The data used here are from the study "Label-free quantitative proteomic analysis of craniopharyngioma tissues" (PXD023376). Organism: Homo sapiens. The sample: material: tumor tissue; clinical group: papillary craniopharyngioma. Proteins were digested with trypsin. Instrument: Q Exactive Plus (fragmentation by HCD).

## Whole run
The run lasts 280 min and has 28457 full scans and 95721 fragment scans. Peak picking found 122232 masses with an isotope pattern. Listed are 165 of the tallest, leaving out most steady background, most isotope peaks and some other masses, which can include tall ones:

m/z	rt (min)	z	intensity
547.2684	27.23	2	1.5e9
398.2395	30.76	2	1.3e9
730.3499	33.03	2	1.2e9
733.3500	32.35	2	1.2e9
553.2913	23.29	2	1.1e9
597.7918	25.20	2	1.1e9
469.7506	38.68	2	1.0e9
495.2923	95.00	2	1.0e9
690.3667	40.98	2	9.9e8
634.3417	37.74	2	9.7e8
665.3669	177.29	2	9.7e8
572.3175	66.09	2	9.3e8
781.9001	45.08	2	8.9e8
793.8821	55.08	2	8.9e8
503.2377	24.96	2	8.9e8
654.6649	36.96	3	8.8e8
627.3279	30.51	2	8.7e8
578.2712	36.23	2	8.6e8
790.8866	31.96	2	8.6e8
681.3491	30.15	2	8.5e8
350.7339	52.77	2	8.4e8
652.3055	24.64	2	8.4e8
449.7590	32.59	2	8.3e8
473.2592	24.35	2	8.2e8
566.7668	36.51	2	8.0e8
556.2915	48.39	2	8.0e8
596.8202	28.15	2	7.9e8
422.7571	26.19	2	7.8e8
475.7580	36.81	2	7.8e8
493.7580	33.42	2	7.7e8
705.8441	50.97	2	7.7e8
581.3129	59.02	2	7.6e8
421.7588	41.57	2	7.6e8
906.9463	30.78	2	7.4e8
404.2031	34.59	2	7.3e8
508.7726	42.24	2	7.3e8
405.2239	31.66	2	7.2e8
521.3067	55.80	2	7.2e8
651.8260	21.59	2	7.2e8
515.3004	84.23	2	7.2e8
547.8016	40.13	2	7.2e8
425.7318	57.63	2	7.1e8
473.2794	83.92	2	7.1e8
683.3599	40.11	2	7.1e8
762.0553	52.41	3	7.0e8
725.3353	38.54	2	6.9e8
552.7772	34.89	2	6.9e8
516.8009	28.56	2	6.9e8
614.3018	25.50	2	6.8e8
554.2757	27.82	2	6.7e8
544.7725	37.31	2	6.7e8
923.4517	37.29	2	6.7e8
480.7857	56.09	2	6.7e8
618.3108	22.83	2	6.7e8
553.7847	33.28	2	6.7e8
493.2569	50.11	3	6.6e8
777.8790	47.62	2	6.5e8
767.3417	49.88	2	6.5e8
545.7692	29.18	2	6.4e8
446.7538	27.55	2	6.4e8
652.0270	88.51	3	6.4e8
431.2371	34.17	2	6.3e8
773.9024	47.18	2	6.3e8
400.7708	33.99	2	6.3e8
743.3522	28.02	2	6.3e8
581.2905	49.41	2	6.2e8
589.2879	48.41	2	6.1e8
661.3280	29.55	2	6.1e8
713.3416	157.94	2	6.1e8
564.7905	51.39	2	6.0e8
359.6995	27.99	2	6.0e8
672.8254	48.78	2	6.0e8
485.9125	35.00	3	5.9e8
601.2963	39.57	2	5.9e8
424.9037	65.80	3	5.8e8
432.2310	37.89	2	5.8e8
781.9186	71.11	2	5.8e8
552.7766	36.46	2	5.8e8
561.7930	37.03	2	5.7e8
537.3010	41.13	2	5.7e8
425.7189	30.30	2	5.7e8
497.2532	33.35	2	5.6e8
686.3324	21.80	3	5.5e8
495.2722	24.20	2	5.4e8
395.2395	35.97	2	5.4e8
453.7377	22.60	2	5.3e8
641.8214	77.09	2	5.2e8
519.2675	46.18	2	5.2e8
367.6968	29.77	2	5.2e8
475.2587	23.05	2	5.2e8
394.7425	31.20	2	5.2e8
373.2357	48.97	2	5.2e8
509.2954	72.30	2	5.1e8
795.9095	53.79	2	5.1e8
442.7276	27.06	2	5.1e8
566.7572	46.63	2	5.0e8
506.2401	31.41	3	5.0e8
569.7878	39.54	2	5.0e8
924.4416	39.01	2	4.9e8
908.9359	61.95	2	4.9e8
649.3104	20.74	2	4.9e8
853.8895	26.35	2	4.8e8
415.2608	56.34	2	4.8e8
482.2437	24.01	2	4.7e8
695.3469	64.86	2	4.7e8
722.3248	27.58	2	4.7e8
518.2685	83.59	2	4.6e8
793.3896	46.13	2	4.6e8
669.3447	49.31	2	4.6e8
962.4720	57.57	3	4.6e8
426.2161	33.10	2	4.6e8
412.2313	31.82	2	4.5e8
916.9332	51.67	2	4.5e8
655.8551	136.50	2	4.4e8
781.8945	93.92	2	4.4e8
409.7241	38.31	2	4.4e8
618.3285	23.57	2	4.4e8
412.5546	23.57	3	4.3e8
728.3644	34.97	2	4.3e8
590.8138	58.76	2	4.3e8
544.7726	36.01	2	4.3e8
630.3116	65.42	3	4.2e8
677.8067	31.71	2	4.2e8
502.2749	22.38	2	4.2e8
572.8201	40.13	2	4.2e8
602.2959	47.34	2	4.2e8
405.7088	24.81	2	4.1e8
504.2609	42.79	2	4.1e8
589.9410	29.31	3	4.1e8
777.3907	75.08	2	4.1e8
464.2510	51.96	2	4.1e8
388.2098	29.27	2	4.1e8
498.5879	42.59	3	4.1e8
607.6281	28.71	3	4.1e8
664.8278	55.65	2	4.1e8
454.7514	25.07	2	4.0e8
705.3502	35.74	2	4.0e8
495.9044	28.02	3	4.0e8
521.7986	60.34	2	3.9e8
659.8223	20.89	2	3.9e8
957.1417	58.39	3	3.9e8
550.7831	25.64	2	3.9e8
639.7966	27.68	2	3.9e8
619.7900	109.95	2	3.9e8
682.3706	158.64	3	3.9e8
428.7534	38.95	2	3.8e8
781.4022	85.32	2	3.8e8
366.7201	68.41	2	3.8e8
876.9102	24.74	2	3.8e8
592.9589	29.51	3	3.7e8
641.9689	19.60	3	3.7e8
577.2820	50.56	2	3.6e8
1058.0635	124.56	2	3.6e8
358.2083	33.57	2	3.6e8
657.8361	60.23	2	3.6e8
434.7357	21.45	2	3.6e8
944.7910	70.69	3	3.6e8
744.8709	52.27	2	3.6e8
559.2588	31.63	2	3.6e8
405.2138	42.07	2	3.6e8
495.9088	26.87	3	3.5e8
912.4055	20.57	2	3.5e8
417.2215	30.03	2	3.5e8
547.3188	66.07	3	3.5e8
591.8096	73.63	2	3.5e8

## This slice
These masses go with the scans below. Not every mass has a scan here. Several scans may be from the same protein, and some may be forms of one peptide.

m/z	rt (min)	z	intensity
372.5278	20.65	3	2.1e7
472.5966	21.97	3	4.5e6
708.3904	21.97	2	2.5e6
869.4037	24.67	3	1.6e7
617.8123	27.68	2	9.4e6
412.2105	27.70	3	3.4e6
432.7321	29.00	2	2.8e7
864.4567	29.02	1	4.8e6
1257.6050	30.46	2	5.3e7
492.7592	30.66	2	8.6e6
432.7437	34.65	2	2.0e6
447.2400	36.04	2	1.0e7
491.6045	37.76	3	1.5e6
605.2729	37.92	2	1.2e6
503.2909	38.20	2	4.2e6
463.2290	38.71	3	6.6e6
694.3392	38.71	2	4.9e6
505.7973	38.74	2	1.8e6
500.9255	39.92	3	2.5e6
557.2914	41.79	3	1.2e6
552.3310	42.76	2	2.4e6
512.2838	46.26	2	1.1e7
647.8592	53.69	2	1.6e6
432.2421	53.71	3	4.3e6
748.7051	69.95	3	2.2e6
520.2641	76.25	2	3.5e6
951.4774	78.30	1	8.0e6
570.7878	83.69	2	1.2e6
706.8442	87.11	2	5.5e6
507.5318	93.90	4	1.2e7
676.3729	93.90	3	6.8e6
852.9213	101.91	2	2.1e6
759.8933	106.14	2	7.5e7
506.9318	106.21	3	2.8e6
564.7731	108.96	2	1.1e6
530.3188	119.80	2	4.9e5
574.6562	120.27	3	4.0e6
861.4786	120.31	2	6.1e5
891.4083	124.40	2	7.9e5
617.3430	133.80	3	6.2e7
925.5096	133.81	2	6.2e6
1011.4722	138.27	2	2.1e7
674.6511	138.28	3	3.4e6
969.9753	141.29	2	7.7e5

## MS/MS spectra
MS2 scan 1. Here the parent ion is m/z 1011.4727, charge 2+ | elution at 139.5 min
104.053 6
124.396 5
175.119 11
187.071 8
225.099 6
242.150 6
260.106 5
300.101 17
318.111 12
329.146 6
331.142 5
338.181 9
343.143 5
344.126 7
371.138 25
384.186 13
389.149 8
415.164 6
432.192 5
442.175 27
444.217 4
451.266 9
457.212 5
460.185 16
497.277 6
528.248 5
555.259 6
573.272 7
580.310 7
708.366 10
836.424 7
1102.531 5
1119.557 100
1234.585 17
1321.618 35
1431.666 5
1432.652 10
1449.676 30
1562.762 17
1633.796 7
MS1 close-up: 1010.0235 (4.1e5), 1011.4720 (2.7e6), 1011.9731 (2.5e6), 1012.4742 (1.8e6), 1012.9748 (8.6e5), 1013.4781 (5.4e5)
Proposed peptides:
1) EGMAALQSDPWQQELYR: 0.99
Source protein: Very long-chain specific acyl-CoA dehydrogenase, mitochondrial (ACADVL, P49748)
Peak annotations:
* 175.119 = y1+
* 338.181 = y2+
* 451.266 = y3+
* 580.310 = y4+
* 708.366 = y5+
* 836.424 = y6+
* 1119.557 = y8+
* 1234.585 = y9+
* 1321.618 = y10+
* 1449.676 = y11+
* 1562.762 = y12+
* 1633.796 = y13+
* 187.071 = b2+
* 318.111 = b3+
* 389.149 = b4+
* 460.185 = b5+
* 573.272 = b6+
* 1102.531 = y8-NH3+
* 1431.666 = y11-H2O+
* 1432.652 = y11-NH3+
* 300.101 = b3-H2O+
* 371.138 = b4-H2O+
* 442.175 = b5-H2O+
* 555.259 = b6-H2O+
* 432.192 = a5+
* 242.150 = int(LQ)
* 260.106 = int(GMA)
* 331.142 = int(GMAA)
* 104.053 = M immonium

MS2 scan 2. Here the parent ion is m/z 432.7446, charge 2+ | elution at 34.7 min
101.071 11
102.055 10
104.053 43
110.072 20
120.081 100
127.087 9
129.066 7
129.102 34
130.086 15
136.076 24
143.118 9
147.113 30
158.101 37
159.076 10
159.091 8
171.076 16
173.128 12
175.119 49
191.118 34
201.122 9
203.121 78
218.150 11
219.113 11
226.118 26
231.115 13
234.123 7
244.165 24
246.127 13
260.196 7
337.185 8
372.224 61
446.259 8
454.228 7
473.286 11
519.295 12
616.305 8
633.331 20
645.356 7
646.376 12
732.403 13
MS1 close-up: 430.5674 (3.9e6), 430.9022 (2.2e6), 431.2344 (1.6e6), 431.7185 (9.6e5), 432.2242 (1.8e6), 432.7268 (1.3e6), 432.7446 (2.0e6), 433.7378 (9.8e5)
Proposed peptides:
1) FATVVEAK: 0.65
2) anything else: 0.35
Source protein: Very long-chain specific acyl-CoA dehydrogenase, mitochondrial (ACADVL, P49748), if the peptide is right
Peak annotations:
* 147.113 = y1+
* 218.150 = y2+
* 446.259 = y4+
* 646.376 = y6+
* 219.113 = b2+
* 129.102 = y1-H2O+
* 130.086 = y1-NH3+
* 201.122 = y2-NH3+
* 191.118 = a2+
* 102.055 = E immonium
* 120.081 = F immonium

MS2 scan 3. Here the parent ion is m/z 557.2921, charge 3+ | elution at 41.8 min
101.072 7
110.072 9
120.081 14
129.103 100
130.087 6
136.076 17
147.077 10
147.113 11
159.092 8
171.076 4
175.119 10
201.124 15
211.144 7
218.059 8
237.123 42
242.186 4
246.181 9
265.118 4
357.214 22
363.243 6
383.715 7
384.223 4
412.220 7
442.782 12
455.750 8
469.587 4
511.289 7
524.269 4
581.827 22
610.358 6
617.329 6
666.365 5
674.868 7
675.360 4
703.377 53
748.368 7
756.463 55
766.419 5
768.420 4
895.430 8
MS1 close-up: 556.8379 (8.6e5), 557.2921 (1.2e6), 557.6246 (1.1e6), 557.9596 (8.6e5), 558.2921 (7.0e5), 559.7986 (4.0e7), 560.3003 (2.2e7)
Proposed peptides:
1) TYGWGHNELRPIAR: 0.90
Source protein: Mannosyl-oligosaccharide 1,2-alpha-mannosidase IB (MAN1A2, O60476)
Peak annotations:
* 175.119 = y1+
* 363.243 = y6++
* 581.827 = y10++
* 674.868 = y11++
* 703.377 = y12++
* 265.118 = b2+
* 237.123 = a2+
* 110.072 = H immonium
* 136.076 = Y immonium
* 159.092 = W immonium

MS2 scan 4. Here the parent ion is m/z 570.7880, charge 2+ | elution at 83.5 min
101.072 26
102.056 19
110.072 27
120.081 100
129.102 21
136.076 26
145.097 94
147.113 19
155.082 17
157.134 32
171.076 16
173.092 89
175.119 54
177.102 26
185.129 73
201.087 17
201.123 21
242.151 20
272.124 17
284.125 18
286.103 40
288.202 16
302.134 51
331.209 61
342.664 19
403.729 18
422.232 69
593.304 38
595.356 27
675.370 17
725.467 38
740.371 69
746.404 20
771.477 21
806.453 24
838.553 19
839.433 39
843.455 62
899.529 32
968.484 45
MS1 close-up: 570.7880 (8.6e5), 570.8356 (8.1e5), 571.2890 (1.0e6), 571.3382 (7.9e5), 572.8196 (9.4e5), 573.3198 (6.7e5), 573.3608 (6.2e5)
Proposed peptides:
1) TAEVFFDGVR: 0.99
Source protein: Very long-chain specific acyl-CoA dehydrogenase, mitochondrial (ACADVL, P49748)
Peak annotations:
* 175.119 = y1+
* 331.209 = y3+
* 593.304 = y5+
* 740.371 = y6+
* 839.433 = y7+
* 968.484 = y8+
* 173.092 = b2+
* 302.134 = b3+
* 155.082 = b2-H2O+
* 284.125 = b3-H2O+
* 145.097 = a2+
* 201.087 = int(AE)
* 272.124 = int(DGV)
* 102.056 = E immonium
* 120.081 = F immonium

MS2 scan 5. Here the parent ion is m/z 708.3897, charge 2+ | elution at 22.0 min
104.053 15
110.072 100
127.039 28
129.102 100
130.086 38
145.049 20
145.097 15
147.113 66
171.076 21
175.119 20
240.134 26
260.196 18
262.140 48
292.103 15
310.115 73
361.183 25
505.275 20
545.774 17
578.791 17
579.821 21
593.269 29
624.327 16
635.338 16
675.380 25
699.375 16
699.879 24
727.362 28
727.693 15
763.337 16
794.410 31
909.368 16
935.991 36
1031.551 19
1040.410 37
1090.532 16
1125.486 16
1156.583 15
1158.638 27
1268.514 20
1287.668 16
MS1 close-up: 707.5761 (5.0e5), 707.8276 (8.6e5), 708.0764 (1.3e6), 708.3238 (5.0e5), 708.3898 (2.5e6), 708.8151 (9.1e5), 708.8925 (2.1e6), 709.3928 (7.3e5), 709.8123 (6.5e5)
Proposed peptides:
1) KEAAEKEQELLK: 0.90
Source protein: Guanylate-binding protein 6 (GBP6, Q6ZN66)
Peak annotations:
* 147.113 = y1+
* 260.196 = y2+
* 1158.638 = y10+
* 579.821 = y10++
* 1287.668 = y11+
* 1156.583 = b10+
* 578.791 = b10++
* 635.338 = b11++
* 129.102 = y1-H2O+
* 130.086 = y1-NH3+
* 240.134 = b2-H2O+
* 699.879 = parent-NH3++

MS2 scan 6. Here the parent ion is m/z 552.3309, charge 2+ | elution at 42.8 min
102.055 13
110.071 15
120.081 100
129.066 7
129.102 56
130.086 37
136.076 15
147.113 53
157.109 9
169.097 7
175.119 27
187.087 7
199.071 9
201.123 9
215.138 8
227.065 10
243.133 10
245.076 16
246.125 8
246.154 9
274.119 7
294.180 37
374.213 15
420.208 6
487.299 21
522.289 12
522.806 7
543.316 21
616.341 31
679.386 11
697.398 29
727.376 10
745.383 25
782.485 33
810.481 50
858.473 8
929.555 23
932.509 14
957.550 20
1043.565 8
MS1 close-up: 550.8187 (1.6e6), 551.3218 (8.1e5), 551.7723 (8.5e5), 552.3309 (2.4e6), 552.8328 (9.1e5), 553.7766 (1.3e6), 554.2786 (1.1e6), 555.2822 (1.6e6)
Proposed peptides:
1) RPLTAGTLFK: 0.90
Source protein: Unconventional myosin-Ig (MYO1G, B0I1T2)
Peak annotations:
* 147.113 = y1+
* 294.180 = y2+
* 697.398 = b7+
* 810.481 = b8+
* 957.550 = b9+
* 129.102 = y1-H2O+
* 130.086 = y1-NH3+
* 679.386 = b7-H2O+
* 782.485 = a8+
* 929.555 = a9+
* 129.066 = int(AG)
* 215.138 = int(LT)
* 120.081 = F immonium

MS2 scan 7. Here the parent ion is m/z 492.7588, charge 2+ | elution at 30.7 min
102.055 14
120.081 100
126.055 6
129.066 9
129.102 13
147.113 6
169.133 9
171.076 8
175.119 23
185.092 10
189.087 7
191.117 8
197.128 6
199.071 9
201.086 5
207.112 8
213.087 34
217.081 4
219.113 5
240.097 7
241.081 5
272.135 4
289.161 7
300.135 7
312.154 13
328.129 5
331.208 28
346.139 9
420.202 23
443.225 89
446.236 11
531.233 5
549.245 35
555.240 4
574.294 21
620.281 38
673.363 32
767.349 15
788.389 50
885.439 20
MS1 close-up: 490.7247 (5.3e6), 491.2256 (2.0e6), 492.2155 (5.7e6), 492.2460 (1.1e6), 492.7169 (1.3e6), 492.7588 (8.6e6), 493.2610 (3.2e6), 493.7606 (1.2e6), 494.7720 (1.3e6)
Proposed peptides:
1) VPDVQDGVR: 0.99
Source protein: Plectin (PLEC, Q15149)
Peak annotations:
* 175.119 = y1+
* 331.208 = y3+
* 446.236 = y4+
* 574.294 = y5+
* 673.363 = y6+
* 788.389 = y7+
* 885.439 = y8+
* 443.225 = y8++
* 197.128 = b2+
* 312.154 = b3+
* 169.133 = a2+
* 185.092 = int(PD-CO)
* 213.087 = int(PD)
* 555.240 = int(PDVQD)
Probably mixed in: ESFAEMNR (2+), giving b2+ 217.081, y2+ 289.161, y3+ 420.202, y4+ 549.245, y5+ 620.281, y6+ 767.349

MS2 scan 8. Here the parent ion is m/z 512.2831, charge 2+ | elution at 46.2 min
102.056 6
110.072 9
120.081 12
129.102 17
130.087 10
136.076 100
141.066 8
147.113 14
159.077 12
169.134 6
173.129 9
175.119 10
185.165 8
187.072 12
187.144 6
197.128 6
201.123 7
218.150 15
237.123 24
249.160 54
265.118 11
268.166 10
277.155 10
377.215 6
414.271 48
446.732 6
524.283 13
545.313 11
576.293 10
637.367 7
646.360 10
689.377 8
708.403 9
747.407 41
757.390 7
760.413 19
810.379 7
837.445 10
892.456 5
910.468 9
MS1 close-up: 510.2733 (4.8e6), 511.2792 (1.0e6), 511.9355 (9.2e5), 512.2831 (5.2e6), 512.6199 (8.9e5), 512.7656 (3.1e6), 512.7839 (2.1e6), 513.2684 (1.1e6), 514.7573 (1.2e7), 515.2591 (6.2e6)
Proposed peptides:
1) LYTTMPVAK: 0.99
Source protein: Eukaryotic translation initiation factor 3 subunit L (EIF3L, Q9Y262)
Peak annotations:
* 147.113 = y1+
* 218.150 = y2+
* 414.271 = y4+
* 545.313 = y5+
* 646.360 = y6+
* 747.407 = y7+
* 910.468 = y8+
* 277.155 = b2+
* 129.102 = y1-H2O+
* 130.087 = y1-NH3+
* 201.123 = y2-NH3+
* 892.456 = y8-H2O+
* 446.732 = y8-H2O++
* 249.160 = a2+
* 169.134 = int(PV-CO)
* 197.128 = int(PV)
* 237.123 = int(YT-CO)
* 265.118 = int(YT)
* 268.166 = int(PVA)
* 136.076 = Y immonium
Probably mixed in: GEEALFTTR (2+), giving y1+ 175.119, b2+ 187.072, y3+ 377.215, y4+ 524.283, y5+ 637.367, y6+ 708.403, y7+ 837.445

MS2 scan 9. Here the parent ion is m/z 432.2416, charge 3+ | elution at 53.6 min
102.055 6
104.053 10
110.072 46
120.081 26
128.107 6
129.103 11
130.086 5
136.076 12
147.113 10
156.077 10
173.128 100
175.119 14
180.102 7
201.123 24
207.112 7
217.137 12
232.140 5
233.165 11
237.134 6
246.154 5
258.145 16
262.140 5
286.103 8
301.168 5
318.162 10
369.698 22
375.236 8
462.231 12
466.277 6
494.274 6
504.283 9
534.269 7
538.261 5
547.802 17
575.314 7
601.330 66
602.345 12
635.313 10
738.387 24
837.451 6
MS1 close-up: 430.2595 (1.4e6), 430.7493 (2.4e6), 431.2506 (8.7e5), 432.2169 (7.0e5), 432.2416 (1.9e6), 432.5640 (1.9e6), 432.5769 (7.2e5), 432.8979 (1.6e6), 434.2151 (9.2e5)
Proposed peptides:
1) SLSGLVHPELSR: 0.99
Source protein: Very long-chain specific acyl-CoA dehydrogenase, mitochondrial (ACADVL, P49748)
Peak annotations:
* 175.119 = y1+
* 375.236 = y3+
* 504.283 = y4+
* 601.330 = y5+
* 301.168 = y5++
* 738.387 = y6+
* 369.698 = y6++
* 837.451 = y7+
* 547.802 = y10++
* 201.123 = b2+
* 173.128 = a2+
* 237.134 = int(VH)
* 258.145 = int(LSG)
* 102.055 = E immonium
* 110.072 = H immonium

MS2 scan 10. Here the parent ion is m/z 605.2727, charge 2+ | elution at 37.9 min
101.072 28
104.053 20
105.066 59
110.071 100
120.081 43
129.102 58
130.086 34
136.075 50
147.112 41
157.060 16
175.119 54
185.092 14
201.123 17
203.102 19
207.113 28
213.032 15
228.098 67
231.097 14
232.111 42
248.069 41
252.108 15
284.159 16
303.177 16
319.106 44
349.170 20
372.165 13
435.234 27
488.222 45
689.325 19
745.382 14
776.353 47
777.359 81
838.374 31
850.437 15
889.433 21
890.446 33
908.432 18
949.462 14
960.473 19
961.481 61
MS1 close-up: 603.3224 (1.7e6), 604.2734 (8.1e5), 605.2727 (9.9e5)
Proposed peptides:
1) SFHNLMMSDK: 0.90
Source protein: Inositol 1,4,5-trisphosphate-gated calcium channel ITPR3 (ITPR3, Q14573)
Peak annotations:
* 147.112 = y1+
* 349.170 = y3+
* 838.374 = y7+
* 488.222 = y8++
* 372.165 = b3+
* 129.102 = y1-H2O+
* 130.086 = y1-NH3+
* 207.113 = a2+
* 104.053 = M immonium
* 110.071 = H immonium
* 120.081 = F immonium

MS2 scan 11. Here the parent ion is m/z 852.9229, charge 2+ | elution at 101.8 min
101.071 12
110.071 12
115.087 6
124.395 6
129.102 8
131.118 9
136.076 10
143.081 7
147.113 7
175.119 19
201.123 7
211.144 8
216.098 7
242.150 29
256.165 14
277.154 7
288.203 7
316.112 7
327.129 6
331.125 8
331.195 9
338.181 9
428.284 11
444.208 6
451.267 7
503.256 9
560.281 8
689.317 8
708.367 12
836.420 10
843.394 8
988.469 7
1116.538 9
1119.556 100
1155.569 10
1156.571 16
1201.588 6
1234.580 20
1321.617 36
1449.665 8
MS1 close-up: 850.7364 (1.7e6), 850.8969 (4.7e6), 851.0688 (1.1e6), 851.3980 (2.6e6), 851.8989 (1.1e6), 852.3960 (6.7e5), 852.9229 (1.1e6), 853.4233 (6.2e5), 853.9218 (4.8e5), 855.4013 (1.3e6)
Against scan 1, the neutral mass is about 317.10 Da lighter. Recurring here: scan 1's y2+, y3+, y5+, y6+, y8+, y9+, y10+ and y11+. Shifted by that mass: that scan's b5+ to 143.081 (b2+ here), b6+ to 256.165 (b3+ here).
Proposed peptides:
1) AALQSDPWQQELYR: 0.99
Source protein: Very long-chain specific acyl-CoA dehydrogenase, mitochondrial (ACADVL, P49748)
Peak annotations:
* 175.119 = y1+
* 338.181 = y2+
* 451.267 = y3+
* 708.367 = y5+
* 836.420 = y6+
* 1119.556 = y8+
* 560.281 = y8++
* 1234.580 = y9+
* 1321.617 = y10+
* 1449.665 = y11+
* 143.081 = b2+
* 256.165 = b3+
* 115.087 = a2+
* 216.098 = int(QS)
* 242.150 = int(LQ)
* 277.154 = int(LY)
* 331.125 = int(QSD)
* 444.208 = int(LQSD)
* 101.071 = Q immonium
* 136.076 = Y immonium

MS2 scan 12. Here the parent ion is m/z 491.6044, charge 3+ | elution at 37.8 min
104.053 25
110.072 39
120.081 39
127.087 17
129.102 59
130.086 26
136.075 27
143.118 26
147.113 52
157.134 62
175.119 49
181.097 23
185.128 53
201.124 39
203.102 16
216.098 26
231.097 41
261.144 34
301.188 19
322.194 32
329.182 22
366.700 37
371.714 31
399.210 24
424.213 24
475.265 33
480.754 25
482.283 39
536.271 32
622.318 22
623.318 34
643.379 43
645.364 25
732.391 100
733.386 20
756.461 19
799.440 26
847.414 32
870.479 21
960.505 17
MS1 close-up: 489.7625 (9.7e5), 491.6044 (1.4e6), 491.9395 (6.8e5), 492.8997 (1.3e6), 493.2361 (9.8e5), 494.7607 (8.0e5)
Proposed peptides:
1) IATGGIIDPVHSHR: 0.99
Source protein: Plectin (PLEC, Q15149) (or a close relative)
Peak annotations:
* 175.119 = y1+
* 399.210 = y3+
* 536.271 = y4+
* 732.391 = y6+
* 366.700 = y6++
* 847.414 = y7+
* 424.213 = y7++
* 960.505 = y8+
* 480.754 = y8++
* 185.128 = b2+
* 157.134 = a2+
* 216.098 = int(TGG)
* 329.182 = int(TGGI)
* 110.072 = H immonium

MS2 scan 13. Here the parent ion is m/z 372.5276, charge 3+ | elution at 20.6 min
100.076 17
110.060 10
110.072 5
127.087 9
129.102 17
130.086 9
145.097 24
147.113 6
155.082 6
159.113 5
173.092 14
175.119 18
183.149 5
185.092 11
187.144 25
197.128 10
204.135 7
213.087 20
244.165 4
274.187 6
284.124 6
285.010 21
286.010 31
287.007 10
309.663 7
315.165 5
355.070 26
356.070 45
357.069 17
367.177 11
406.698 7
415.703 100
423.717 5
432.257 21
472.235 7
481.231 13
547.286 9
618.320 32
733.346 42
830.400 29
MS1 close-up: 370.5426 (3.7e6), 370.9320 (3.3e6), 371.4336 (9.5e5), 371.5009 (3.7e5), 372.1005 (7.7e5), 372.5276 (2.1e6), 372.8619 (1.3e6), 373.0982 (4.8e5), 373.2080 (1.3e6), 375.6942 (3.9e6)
Proposed peptides:
1) ATLPDADKER: 0.99
Source protein: Alpha-actinin-1 (ACTN1, P12814)
Peak annotations:
* 175.119 = y1+
* 432.257 = y3+
* 547.286 = y4+
* 618.320 = y5+
* 309.663 = y5++
* 733.346 = y6+
* 367.177 = y6++
* 830.400 = y7+
* 415.703 = y7++
* 315.165 = y8+++
* 173.092 = b2+
* 406.698 = y7-H2O++
* 155.082 = b2-H2O+
* 145.097 = a2+
* 185.092 = int(PD-CO)
* 213.087 = int(PD)
* 284.124 = int(PDA)

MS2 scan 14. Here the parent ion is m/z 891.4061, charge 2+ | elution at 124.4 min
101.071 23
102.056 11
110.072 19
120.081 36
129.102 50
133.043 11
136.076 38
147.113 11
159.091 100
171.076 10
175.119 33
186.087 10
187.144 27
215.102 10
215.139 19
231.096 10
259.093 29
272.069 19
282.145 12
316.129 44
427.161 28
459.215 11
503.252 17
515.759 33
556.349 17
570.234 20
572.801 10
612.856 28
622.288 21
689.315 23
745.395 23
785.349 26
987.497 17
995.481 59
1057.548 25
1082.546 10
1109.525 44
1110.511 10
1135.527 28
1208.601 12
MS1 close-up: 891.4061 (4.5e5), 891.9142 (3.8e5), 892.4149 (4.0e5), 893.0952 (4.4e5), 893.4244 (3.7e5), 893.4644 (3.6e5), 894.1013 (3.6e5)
Proposed peptides:
1) EEWEVNPLYC[+57.0215]DTVK: 0.99
Source protein: Pseudokinase FAM20A (FAM20A, Q96MK3)
Peak annotations:
* 147.113 = y1+
* 622.288 = y5+
* 785.349 = y6+
* 995.481 = y8+
* 1109.525 = y9+
* 1208.601 = y10+
* 259.093 = b2+
* 129.102 = y1-H2O+
* 427.161 = b3-H2O+
* 102.056 = a1+
* 231.096 = a2+
* 133.043 = C(cam) immonium
* 136.076 = Y immonium
* 159.091 = W immonium

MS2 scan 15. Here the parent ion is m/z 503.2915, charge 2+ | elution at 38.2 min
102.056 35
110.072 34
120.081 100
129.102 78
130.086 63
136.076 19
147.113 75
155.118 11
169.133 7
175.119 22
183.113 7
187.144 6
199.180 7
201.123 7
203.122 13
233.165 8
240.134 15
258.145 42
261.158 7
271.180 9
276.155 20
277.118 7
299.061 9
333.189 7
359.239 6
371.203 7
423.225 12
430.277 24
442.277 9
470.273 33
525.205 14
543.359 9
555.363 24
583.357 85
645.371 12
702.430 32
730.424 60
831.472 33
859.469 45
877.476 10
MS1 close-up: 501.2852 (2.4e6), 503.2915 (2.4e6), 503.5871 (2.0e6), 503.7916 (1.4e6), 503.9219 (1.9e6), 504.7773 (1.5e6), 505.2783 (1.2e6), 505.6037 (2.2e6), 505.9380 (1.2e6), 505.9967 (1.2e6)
Proposed peptides:
1) RDVVLFEK: 0.99
Source protein: Plasminogen (PLG, P00747) (or a close relative)
Peak annotations:
* 147.113 = y1+
* 276.155 = y2+
* 423.225 = y3+
* 371.203 = b3+
* 470.273 = b4+
* 583.357 = b5+
* 730.424 = b6+
* 859.469 = b7+
* 129.102 = y1-H2O+
* 130.086 = y1-NH3+
* 258.145 = y2-H2O+
* 442.277 = a4+
* 555.363 = a5+
* 702.430 = a6+
* 831.472 = a7+
* 233.165 = int(LF-CO)
* 261.158 = int(LF)
* 277.118 = int(FE)
* 102.056 = E immonium
* 120.081 = F immonium

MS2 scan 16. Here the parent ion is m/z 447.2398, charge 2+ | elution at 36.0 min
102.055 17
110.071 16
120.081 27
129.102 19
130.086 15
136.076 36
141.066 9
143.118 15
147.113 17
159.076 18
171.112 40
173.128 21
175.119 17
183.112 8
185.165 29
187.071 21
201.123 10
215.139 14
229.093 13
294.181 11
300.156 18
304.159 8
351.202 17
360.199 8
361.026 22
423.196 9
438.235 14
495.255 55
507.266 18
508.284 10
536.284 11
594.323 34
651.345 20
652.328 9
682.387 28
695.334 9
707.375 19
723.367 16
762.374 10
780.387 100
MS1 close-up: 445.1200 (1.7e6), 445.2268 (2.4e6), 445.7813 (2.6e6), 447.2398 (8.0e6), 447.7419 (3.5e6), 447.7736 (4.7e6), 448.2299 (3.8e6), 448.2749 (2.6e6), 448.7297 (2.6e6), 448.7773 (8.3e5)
Proposed peptides:
1) LGEVGSGFK: 0.99
Source protein: Very long-chain specific acyl-CoA dehydrogenase, mitochondrial (ACADVL, P49748)
Peak annotations:
* 147.113 = y1+
* 294.181 = y2+
* 351.202 = y3+
* 438.235 = y4+
* 495.255 = y5+
* 594.323 = y6+
* 723.367 = y7+
* 780.387 = y8+
* 171.112 = b2+
* 300.156 = b3+
* 129.102 = y1-H2O+
* 130.086 = y1-NH3+
* 762.374 = y8-H2O+
* 143.118 = a2+
* 159.076 = int(GE-CO)
* 187.071 = int(GE)
* 102.055 = E immonium
* 120.081 = F immonium

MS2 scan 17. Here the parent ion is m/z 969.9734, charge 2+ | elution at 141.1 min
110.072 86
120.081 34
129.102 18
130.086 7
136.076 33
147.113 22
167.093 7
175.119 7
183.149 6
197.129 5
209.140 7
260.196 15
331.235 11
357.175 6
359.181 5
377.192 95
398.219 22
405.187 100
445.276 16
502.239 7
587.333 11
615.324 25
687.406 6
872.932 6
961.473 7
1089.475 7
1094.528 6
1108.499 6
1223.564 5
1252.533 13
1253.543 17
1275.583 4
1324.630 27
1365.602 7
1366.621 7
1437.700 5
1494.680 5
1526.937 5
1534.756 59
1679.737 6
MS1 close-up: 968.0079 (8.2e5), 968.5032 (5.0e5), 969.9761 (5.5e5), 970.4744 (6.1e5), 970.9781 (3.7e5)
Proposed peptides:
1) LN[-17.0265]GHPITEDEYLENALK: 0.70
2) anything else: 0.30
Source protein: Guanylate-binding protein 6 (GBP6, Q6ZN66), if the peptide is right
Peak annotations:
* 147.113 = y1+
* 260.196 = y2+
* 331.235 = y3+
* 445.276 = y4+
* 687.406 = y6+
* 1094.528 = y9+
* 1223.564 = y10+
* 1324.630 = y11+
* 1437.700 = y12+
* 1534.756 = y13+
* 405.187 = b4+
* 502.239 = b5+
* 615.324 = b6+
* 1089.475 = b10+
* 1252.533 = b11+
* 1494.680 = b13+
* 1679.737 = b15+
* 129.102 = y1-H2O+
* 130.086 = y1-NH3+
* 377.192 = a4+
* 961.473 = parent-NH3++
* 357.175 = int(LEN)
* 110.072 = H immonium
* 136.076 = Y immonium
* 1253.543 = b11+ isotope

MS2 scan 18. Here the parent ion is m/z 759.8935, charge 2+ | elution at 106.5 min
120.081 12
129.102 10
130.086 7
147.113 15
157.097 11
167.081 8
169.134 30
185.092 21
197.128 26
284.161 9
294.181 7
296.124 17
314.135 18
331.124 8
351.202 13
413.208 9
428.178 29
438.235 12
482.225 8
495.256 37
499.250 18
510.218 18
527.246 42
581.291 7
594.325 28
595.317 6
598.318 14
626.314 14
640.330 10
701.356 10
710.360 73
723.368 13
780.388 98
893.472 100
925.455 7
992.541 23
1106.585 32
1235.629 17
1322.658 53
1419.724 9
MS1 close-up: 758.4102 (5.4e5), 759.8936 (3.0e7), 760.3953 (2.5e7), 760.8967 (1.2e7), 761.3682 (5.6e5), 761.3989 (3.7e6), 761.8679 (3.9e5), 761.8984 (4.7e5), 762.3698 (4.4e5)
Against scan 16, this peptide measures about 625.31 Da heavier. The peaks in common include that scan's y1+, y2+, y3+, y4+, y5+, y6+, y7+ and y8+. Shifted by that mass: scan 16's b3+ to 925.455 (b9+ here).
Proposed peptides:
1) VPSENVLGEVGSGFK: 0.99
Source protein: Very long-chain specific acyl-CoA dehydrogenase, mitochondrial (ACADVL, P49748)
Peak annotations:
* 147.113 = y1+
* 294.181 = y2+
* 351.202 = y3+
* 438.235 = y4+
* 495.256 = y5+
* 594.325 = y6+
* 723.368 = y7+
* 780.388 = y8+
* 893.472 = y9+
* 992.541 = y10+
* 1106.585 = y11+
* 1235.629 = y12+
* 1322.658 = y13+
* 1419.724 = y14+
* 710.360 = y14++
* 197.128 = b2+
* 284.161 = b3+
* 527.246 = b5+
* 626.314 = b6+
* 925.455 = b9+
* 129.102 = y1-H2O+
* 130.086 = y1-NH3+
* 701.356 = y14-H2O++
* 510.218 = b5-NH3+
* 169.134 = a2+
* 499.250 = a5+
* 598.318 = a6+
* 157.097 = int(VG)
* 167.081 = int(PS-H2O)
* 185.092 = int(PS)
* 296.124 = int(PSE-H2O)
* 314.135 = int(PSE)
* 331.124 = int(SEN)
* 428.178 = int(PSEN)
* 640.330 = int(PSENVL)
* 120.081 = F immonium

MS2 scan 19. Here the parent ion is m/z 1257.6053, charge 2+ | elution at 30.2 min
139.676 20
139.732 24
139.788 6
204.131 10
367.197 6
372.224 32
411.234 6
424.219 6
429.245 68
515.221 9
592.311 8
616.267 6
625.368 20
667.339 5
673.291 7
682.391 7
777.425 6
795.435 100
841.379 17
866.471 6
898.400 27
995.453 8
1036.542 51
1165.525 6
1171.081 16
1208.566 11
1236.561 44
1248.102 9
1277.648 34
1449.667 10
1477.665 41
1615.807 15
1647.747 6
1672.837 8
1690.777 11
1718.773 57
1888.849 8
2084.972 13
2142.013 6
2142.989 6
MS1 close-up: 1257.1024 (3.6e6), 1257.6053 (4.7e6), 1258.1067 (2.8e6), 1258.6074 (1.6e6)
Proposed peptides:
1) KAVPM[+15.9949]APAPASPGSSNDSSARSQER: 0.30
2) TKC[+57.0215]FEMTIPQFQNFYRQFK as its M+1 isotope: 0.20
3) anything else: 0.50
Different peptides fit this precursor.
Peak annotations (first sequence):
* 1236.561 = y11+
* 1477.665 = y14+

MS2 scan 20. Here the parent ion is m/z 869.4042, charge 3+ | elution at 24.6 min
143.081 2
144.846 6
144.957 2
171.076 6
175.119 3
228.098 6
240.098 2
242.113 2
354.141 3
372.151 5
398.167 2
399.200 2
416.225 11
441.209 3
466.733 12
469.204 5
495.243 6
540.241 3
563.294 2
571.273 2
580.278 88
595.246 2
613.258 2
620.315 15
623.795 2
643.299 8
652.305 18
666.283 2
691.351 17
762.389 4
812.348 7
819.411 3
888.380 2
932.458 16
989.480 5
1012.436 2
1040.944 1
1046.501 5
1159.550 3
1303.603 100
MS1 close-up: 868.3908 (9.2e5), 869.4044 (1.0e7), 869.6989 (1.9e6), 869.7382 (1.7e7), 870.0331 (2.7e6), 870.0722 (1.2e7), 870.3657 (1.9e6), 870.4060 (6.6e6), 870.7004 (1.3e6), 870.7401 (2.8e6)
Proposed peptides: unidentified

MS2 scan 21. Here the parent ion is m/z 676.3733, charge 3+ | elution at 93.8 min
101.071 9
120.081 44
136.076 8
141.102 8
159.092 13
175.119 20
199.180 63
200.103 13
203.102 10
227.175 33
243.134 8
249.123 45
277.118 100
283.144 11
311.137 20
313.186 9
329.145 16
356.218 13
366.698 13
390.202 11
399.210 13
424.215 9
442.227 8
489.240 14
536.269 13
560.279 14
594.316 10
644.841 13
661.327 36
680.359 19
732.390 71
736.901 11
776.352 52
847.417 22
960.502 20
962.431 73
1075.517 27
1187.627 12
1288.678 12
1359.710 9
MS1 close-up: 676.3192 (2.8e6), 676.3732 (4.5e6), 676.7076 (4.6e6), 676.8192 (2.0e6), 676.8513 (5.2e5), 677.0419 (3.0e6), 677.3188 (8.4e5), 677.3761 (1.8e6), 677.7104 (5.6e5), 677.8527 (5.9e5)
Relative to scan 12, the neutral mass is about 554.31 Da heavier. Recurring here: scan 12's y1+, y3+, y4+, y6+, y6++, y7+, y7++ and y8+.
Proposed peptides:
1) LLEAQIATGGIIDPVHSHR: 0.99
Source protein: Plectin (PLEC, Q15149) (or a close relative)
Peak annotations:
* 175.119 = y1+
* 399.210 = y3+
* 536.269 = y4+
* 732.390 = y6+
* 366.698 = y6++
* 847.417 = y7+
* 424.215 = y7++
* 960.502 = y8+
* 1187.627 = y11+
* 594.316 = y11++
* 1288.678 = y12+
* 644.841 = y12++
* 1359.710 = y13+
* 680.359 = y13++
* 736.901 = y14++
* 227.175 = b2+
* 356.218 = b3+
* 199.180 = a2+
* 200.103 = int(AQ)
* 243.134 = int(LE)
* 311.137 = int(EAQ-H2O)
* 313.186 = int(AQI)
* 329.145 = int(EAQ)
* 442.227 = int(LEAQ)
* 101.071 = Q immonium
Probably mixed in: FEIWDTAGQER (2+), giving b2+ 277.118, b3+ 390.202, y4+ 489.240, y5+ 560.279, y6+ 661.327, y7+ 776.352, y8+ 962.431, y9+ 1075.517

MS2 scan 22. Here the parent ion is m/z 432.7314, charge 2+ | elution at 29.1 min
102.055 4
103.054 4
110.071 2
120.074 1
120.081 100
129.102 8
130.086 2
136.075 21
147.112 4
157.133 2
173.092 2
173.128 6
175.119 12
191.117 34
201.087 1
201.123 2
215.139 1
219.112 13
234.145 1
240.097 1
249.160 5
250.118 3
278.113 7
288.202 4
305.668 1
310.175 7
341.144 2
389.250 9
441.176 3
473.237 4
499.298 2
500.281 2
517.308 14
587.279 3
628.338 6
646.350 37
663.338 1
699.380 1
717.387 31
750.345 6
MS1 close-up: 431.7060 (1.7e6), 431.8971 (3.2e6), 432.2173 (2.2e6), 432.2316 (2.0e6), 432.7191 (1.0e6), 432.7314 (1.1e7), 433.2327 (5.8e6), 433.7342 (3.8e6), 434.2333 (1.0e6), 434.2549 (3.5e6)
Proposed peptides:
1) FAEQTLR: 0.99
Source protein: Plectin (PLEC, Q15149)
Peak annotations:
* 175.119 = y1+
* 288.202 = y2+
* 389.250 = y3+
* 517.308 = y4+
* 646.350 = y5+
* 717.387 = y6+
* 219.112 = b2+
* 499.298 = y4-H2O+
* 500.281 = y4-NH3+
* 628.338 = y5-H2O+
* 699.380 = y6-H2O+
* 191.117 = a2+
* 173.092 = int(AE-CO)
* 201.087 = int(AE)
* 215.139 = int(TL)
* 102.055 = E immonium
* 120.081 = F immonium

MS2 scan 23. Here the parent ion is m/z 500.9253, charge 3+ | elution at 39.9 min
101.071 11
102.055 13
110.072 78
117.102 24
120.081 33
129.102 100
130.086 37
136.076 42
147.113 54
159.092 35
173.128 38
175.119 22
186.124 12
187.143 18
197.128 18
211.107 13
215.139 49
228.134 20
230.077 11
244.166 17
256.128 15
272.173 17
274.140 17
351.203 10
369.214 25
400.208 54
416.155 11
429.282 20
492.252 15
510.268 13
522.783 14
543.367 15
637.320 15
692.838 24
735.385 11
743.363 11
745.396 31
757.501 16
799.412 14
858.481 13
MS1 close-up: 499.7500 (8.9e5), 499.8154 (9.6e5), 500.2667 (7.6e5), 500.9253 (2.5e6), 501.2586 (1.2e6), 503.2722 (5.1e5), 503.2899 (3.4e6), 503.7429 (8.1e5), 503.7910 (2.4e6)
Proposed peptides:
1) VQNDWLHEGFKK: 0.90
Source protein: Guanylate-binding protein 6 (GBP6, Q6ZN66)
Peak annotations:
* 147.113 = y1+
* 745.396 = y6+
* 858.481 = y7+
* 522.783 = y8++
* 637.320 = y10++
* 228.134 = b2+
* 129.102 = y1-H2O+
* 130.086 = y1-NH3+
* 692.838 = y11-NH3++
* 211.107 = b2-NH3+
* 416.155 = int(NDW)
* 101.071 = Q immonium
* 102.055 = E immonium
* 110.072 = H immonium
* 120.081 = F immonium
* 159.092 = W immonium

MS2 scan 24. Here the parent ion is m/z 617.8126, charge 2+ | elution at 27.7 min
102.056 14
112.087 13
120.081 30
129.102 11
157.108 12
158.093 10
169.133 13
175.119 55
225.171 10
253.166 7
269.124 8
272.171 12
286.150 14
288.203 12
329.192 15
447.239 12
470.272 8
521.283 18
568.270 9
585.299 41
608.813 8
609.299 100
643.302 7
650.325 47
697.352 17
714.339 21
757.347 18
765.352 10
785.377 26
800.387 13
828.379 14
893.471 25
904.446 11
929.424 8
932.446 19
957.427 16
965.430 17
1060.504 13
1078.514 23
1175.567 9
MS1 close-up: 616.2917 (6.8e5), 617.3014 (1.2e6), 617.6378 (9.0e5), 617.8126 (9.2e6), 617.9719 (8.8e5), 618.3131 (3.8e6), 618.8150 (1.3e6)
Proposed peptides:
1) RLAEDEAFQR: 0.99
Source protein: Plectin (PLEC, Q15149)
Peak annotations:
* 175.119 = y1+
* 521.283 = y4+
* 650.325 = y5+
* 765.352 = y6+
* 965.430 = y8+
* 1078.514 = y9+
* 470.272 = b4+
* 585.299 = b5+
* 714.339 = b6+
* 785.377 = b7+
* 932.446 = b8+
* 1060.504 = b9+
* 157.108 = y1-H2O+
* 158.093 = y1-NH3+
* 286.150 = y2-NH3+
* 253.166 = b2-NH3+
* 568.270 = b5-NH3+
* 904.446 = a8+
* 609.299 = parent-NH3++
* 102.056 = E immonium
* 112.087 = R-NH3 immonium
* 120.081 = F immonium

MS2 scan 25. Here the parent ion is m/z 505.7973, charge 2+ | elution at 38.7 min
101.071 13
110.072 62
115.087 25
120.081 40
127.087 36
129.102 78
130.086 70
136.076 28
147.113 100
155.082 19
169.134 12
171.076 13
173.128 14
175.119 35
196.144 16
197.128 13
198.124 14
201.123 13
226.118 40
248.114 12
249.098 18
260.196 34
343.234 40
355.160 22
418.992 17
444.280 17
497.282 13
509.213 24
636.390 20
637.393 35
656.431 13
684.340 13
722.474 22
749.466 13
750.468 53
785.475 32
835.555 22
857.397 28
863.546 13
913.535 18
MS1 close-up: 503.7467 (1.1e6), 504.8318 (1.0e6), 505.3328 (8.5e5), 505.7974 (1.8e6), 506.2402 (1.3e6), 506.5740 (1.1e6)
Proposed peptides:
1) PQELVTPVK: 0.99
Source protein: Inositol 1,4,5-trisphosphate-gated calcium channel ITPR3 (ITPR3, Q14573)
Peak annotations:
* 147.113 = y1+
* 343.234 = y3+
* 444.280 = y4+
* 656.431 = y6+
* 785.475 = y7+
* 913.535 = y8+
* 226.118 = b2+
* 355.160 = b3+
* 129.102 = y1-H2O+
* 130.086 = y1-NH3+
* 198.124 = a2+
* 497.282 = parent-NH3++
* 101.071 = Q immonium

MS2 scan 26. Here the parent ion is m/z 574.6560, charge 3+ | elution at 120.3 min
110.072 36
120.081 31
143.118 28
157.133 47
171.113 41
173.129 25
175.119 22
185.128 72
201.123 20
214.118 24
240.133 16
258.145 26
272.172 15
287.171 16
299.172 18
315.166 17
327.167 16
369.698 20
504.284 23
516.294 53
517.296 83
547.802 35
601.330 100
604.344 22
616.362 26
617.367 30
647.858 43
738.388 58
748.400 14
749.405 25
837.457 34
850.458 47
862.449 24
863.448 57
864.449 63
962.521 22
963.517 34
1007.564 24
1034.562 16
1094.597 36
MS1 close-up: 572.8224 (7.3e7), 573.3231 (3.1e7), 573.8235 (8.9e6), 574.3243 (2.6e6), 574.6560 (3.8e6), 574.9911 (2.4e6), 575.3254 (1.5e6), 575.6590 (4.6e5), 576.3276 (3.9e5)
Compared with scan 9, this peptide measures about 427.24 Da heavier. The peaks in common include scan 9's y1+, y5+, y6+, y6++, y7+ and y10++.
Proposed peptides:
1) LGSGLSLSGLVHPELSR: 0.99
Source protein: Very long-chain specific acyl-CoA dehydrogenase, mitochondrial (ACADVL, P49748)
Peak annotations:
* 175.119 = y1+
* 601.330 = y5+
* 738.388 = y6+
* 369.698 = y6++
* 837.457 = y7+
* 1007.564 = y9+
* 1094.597 = y10+
* 547.802 = y10++
* 604.344 = y11++
* 647.858 = y12++
* 171.113 = b2+
* 258.145 = b3+
* 315.166 = b4+
* 240.133 = b3-H2O+
* 143.118 = a2+
* 287.171 = a4+
* 173.129 = int(LS-CO)
* 201.123 = int(LS)
* 110.072 = H immonium

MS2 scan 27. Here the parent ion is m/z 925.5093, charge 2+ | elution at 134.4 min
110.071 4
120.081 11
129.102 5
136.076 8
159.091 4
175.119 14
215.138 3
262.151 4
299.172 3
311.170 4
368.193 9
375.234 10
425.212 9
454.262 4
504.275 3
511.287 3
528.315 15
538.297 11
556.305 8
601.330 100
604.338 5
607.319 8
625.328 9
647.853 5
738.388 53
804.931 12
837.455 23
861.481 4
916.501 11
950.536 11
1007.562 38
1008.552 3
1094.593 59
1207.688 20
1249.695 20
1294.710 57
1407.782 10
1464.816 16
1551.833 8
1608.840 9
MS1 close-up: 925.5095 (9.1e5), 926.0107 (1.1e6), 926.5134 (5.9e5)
Against scan 26, the neutral mass is about 128.06 Da heavier. Recurring here: scan 26's y1+, y5+, y6+, y7+, y9+, y10+, y11++ and y12++. Moved by the same mass: scan 26's b2+ to 299.172 (b4+ here).
Proposed peptides:
1) AGLGSGLSLSGLVHPELSR: 0.99
Source protein: Very long-chain specific acyl-CoA dehydrogenase, mitochondrial (ACADVL, P49748)
Peak annotations:
* 175.119 = y1+
* 262.151 = y2+
* 375.234 = y3+
* 504.275 = y4+
* 601.330 = y5+
* 738.388 = y6+
* 837.455 = y7+
* 950.536 = y8+
* 1007.562 = y9+
* 1094.593 = y10+
* 1207.688 = y11+
* 604.338 = y11++
* 1294.710 = y12+
* 647.853 = y12++
* 1407.782 = y13+
* 1464.816 = y14+
* 1551.833 = y15+
* 804.931 = y16++
* 861.481 = y17++
* 299.172 = b4+
* 556.305 = b7+
* 1249.695 = b14+
* 368.193 = b5-H2O+
* 425.212 = b6-H2O+
* 538.297 = b7-H2O+
* 625.328 = b8-H2O+
* 528.315 = a7+
* 916.501 = parent-H2O++
* 110.071 = H immonium

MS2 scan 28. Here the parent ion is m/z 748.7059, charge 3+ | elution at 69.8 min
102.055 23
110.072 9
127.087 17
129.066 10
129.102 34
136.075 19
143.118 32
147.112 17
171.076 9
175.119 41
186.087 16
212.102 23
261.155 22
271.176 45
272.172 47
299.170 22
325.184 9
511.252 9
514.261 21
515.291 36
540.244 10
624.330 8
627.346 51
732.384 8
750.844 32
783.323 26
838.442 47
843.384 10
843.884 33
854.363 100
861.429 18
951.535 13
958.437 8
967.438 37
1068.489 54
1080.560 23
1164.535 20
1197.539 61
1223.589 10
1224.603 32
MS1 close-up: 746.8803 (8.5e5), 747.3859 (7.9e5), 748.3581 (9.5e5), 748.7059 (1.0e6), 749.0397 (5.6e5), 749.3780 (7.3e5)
Proposed peptides:
1) IREDLPNLESSEETEQINK: 0.99
Source protein: Vacuolar protein sorting-associated protein 35 (VPS35, Q96QK1)
Peak annotations:
* 147.112 = y1+
* 261.155 = y2+
* 732.384 = y6+
* 861.429 = y7+
* 1164.535 = y10+
* 514.261 = b4+
* 627.346 = b5+
* 838.442 = b7+
* 1080.560 = b9+
* 129.102 = y1-H2O+
* 127.087 = b2-NH3++
* 325.184 = int(LPN)
* 102.055 = E immonium

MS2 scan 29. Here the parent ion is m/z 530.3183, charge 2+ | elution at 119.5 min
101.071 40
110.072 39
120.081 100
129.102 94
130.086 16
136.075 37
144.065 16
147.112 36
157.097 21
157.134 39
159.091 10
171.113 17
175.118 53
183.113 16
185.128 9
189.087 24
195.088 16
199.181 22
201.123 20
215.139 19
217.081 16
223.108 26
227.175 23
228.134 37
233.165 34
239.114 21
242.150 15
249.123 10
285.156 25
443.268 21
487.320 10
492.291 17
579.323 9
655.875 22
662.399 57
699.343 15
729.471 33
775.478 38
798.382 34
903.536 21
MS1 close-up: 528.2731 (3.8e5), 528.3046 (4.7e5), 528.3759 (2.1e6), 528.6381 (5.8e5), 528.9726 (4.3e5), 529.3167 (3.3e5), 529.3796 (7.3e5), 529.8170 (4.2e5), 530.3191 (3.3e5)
Proposed peptides:
1) GVQLGLVAFR: 0.99
Source protein: Mitochondrial chaperone BCS1 (BCS1L, Q9Y276)
Peak annotations:
* 175.118 = y1+
* 492.291 = y4+
* 662.399 = y6+
* 775.478 = y7+
* 903.536 = y8+
* 157.097 = b2+
* 285.156 = b3+
* 129.102 = a2+
* 101.071 = Q immonium
* 120.081 = F immonium

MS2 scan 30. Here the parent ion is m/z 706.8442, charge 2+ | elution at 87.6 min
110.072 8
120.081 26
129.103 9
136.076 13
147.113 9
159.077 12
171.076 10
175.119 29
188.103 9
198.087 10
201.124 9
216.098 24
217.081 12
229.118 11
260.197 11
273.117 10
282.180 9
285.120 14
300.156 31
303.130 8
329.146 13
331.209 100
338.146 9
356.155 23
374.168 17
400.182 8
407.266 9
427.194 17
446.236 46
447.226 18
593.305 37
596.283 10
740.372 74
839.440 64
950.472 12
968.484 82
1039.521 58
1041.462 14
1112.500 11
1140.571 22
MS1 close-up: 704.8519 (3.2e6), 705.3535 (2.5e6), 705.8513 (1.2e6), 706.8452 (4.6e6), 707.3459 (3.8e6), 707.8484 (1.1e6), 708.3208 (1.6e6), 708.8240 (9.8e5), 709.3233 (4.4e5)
Compared with scan 4, the neutral mass is about 272.11 Da heavier. The peaks in common include that scan's y1+, y3+, y5+, y6+, y7+ and y8+.
Proposed peptides:
1) ASNTAEVFFDGVR: 0.99
Source protein: Very long-chain specific acyl-CoA dehydrogenase, mitochondrial (ACADVL, P49748)
Peak annotations:
* 175.119 = y1+
* 331.209 = y3+
* 446.236 = y4+
* 593.305 = y5+
* 740.372 = y6+
* 839.440 = y7+
* 968.484 = y8+
* 1039.521 = y9+
* 1140.571 = y10+
* 159.077 = b2+
* 273.117 = b3+
* 374.168 = b4+
* 950.472 = y8-H2O+
* 356.155 = b4-H2O+
* 427.194 = b5-H2O+
* 188.103 = int(NT-CO)
* 198.087 = int(NT-H2O)
* 201.124 = int(EV-CO)
* 216.098 = int(NT)
* 229.118 = int(EV)
* 285.120 = int(SNT-H2O)
* 300.156 = int(AEV)
* 303.130 = int(SNT)
* 447.226 = int(AEVF)
* 120.081 = F immonium

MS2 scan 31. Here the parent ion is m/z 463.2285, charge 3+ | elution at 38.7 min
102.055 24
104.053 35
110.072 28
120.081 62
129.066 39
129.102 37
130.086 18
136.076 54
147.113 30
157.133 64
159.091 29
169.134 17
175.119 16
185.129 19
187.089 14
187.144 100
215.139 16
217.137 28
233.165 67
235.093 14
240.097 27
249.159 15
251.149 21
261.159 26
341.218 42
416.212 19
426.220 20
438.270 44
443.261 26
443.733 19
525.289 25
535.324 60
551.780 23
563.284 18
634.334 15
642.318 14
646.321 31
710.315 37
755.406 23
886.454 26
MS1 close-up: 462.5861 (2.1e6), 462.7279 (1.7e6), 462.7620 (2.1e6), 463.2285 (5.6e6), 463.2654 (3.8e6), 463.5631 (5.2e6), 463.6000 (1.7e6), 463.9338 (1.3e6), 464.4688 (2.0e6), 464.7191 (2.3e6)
Proposed peptides:
1) EQIMMLEHTQK: 0.90
Source protein: Guanylate-binding protein 6 (GBP6, Q6ZN66)
Peak annotations:
* 147.113 = y1+
* 642.318 = y5+
* 755.406 = y6+
* 886.454 = y7+
* 443.733 = y7++
* 129.102 = y1-H2O+
* 130.086 = y1-NH3+
* 240.097 = b2-H2O+
* 102.055 = a1+
* 104.053 = M immonium
* 110.072 = H immonium

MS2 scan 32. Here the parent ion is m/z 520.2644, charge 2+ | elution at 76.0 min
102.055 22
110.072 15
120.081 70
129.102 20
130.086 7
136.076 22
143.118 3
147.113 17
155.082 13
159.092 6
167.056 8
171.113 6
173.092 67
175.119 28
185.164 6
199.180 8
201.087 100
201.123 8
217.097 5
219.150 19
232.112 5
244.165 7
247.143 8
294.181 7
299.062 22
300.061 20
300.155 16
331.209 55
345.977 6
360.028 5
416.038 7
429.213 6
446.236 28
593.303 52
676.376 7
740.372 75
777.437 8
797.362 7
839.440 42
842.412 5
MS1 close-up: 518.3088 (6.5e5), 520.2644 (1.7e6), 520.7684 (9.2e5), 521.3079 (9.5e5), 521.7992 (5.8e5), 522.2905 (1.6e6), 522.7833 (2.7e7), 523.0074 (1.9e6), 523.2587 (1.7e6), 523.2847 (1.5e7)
Against scan 4, this peptide measures about 101.05 Da lighter. Recurring here: scan 4's y1+, y3+, y5+, y6+ and y7+. Moved by the same mass: that scan's b3+ to 201.087 (b2+ here).
Proposed peptides:
1) AEVFFDGVR: 0.99
Source protein: Very long-chain specific acyl-CoA dehydrogenase, mitochondrial (ACADVL, P49748)
Peak annotations:
* 175.119 = y1+
* 331.209 = y3+
* 446.236 = y4+
* 593.303 = y5+
* 740.372 = y6+
* 839.440 = y7+
* 201.087 = b2+
* 300.155 = b3+
* 429.213 = b4-H2O+
* 173.092 = a2+
* 219.150 = int(VF-CO)
* 247.143 = int(VF)
* 102.055 = E immonium
* 120.081 = F immonium

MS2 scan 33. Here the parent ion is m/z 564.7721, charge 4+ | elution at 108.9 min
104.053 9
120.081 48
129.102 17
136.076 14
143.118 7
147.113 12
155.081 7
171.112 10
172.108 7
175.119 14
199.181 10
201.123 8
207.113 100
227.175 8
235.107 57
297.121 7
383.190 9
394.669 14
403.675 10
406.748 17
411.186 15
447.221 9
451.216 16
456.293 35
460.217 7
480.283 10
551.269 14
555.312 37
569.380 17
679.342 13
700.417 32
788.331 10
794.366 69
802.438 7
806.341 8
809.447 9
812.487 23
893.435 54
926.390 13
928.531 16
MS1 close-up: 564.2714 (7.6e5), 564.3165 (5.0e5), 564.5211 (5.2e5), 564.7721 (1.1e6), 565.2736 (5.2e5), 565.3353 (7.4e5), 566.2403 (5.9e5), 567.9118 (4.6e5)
Proposed peptides:
1) HSHDEISILSPLSQC[+57.0215]C[+57.0215]MIK as its M+1 isotope: 0.90
Source protein: Pseudokinase FAM20A (FAM20A, Q96MK3)
Peak annotations:
* 147.113 = y1+
* 551.269 = y4+
* 926.390 = y7+
* 806.341 = b7+
* 403.675 = b7++
* 460.217 = b8++
* 129.102 = y1-H2O+
* 788.331 = b7-H2O+
* 394.669 = b7-H2O++
* 451.216 = b8-H2O++
* 104.053 = M immonium

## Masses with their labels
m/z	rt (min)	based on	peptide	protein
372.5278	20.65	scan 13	ATLPDADKER	ACTN1
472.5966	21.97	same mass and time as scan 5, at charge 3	KEAAEKEQELLK	GBP6
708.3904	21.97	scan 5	KEAAEKEQELLK	GBP6
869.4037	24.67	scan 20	no label	-
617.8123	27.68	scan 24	RLAEDEAFQR	PLEC
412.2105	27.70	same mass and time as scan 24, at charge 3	RLAEDEAFQR	PLEC
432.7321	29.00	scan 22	FAEQTLR	PLEC
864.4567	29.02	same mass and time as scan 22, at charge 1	FAEQTLR	PLEC
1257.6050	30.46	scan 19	KAVPM[+15.9949]APAPASPGSSNDSSARSQER (only a guess)	-
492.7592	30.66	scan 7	VPDVQDGVR	PLEC
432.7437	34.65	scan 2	FATVVEAK (uncertain)	ACADVL, if the peptide is right
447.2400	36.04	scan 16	LGEVGSGFK	ACADVL
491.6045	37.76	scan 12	IATGGIIDPVHSHR	PLEC (or a close relative)
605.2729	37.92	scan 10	SFHNLMMSDK	ITPR3
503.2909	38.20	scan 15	RDVVLFEK	PLG (or a close relative)
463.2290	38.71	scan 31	EQIMMLEHTQK	GBP6
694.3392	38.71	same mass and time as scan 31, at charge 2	EQIMMLEHTQK	GBP6
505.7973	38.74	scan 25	PQELVTPVK	ITPR3
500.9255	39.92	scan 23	VQNDWLHEGFKK	GBP6
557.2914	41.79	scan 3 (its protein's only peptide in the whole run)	TYGWGHNELRPIAR	MAN1A2 (rests on one peptide)
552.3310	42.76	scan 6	RPLTAGTLFK	MYO1G
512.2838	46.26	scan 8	LYTTMPVAK	EIF3L
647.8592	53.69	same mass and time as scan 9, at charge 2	SLSGLVHPELSR	ACADVL
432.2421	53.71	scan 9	SLSGLVHPELSR	ACADVL
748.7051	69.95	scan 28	IREDLPNLESSEETEQINK	VPS35
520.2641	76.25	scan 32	AEVFFDGVR	ACADVL
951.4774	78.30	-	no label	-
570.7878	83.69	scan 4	TAEVFFDGVR	ACADVL
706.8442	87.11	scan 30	ASNTAEVFFDGVR	ACADVL
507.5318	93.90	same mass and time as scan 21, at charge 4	LLEAQIATGGIIDPVHSHR	PLEC (or a close relative)
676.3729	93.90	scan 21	LLEAQIATGGIIDPVHSHR	PLEC (or a close relative)
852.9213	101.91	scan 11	AALQSDPWQQELYR	ACADVL
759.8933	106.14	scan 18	VPSENVLGEVGSGFK	ACADVL
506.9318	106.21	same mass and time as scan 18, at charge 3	VPSENVLGEVGSGFK	ACADVL
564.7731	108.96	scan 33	HSHDEISILSPLSQC[+57.0215]C[+57.0215]MIK as its M+1 isotope	FAM20A
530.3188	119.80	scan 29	GVQLGLVAFR	BCS1L
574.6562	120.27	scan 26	LGSGLSLSGLVHPELSR	ACADVL
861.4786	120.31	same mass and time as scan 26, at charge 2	LGSGLSLSGLVHPELSR	ACADVL
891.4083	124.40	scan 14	EEWEVNPLYC[+57.0215]DTVK	FAM20A
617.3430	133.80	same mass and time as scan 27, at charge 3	AGLGSGLSLSGLVHPELSR	ACADVL
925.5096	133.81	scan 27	AGLGSGLSLSGLVHPELSR	ACADVL
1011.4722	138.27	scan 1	EGMAALQSDPWQQELYR	ACADVL
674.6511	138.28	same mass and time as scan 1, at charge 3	EGMAALQSDPWQQELYR	ACADVL
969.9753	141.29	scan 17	LN[-17.0265]GHPITEDEYLENALK (uncertain)	GBP6, if the peptide is right

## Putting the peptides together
- Scans 1, 4, 9, 11, 16, 18, 26, 27, 30 and 32: 10 peptides of Very long-chain specific acyl-CoA dehydrogenase, mitochondrial (ACADVL, P49748). These scans cover residues 304-331, 513-531 and 616-632 of its 655 residues. Scan 2 may belong here too.
- Scans 5, 23 and 31: 3 peptides of Guanylate-binding protein 6 (GBP6, Q6ZN66). These scans cover residues 495-506 and 544-566 of its 633 residues. Scan 17 may belong here too.
- Scans 7, 12, 21, 22 and 24: 5 peptides of Plectin (PLEC, Q15149). These scans cover residues 402-410, 2005-2014, 2310-2316 and 3601-3619 of its 4684 residues. 2 of the peptides could also come from a close relative.
- Scans 10 and 25: 2 peptides of Inositol 1,4,5-trisphosphate-gated calcium channel ITPR3 (ITPR3, Q14573). These scans cover residues 790-798 and 1771-1780 of its 2671 residues.
- Scans 14 and 33: 2 peptides of Pseudokinase FAM20A (FAM20A, Q96MK3). These scans cover residues 369-382 and 438-456 of its 541 residues.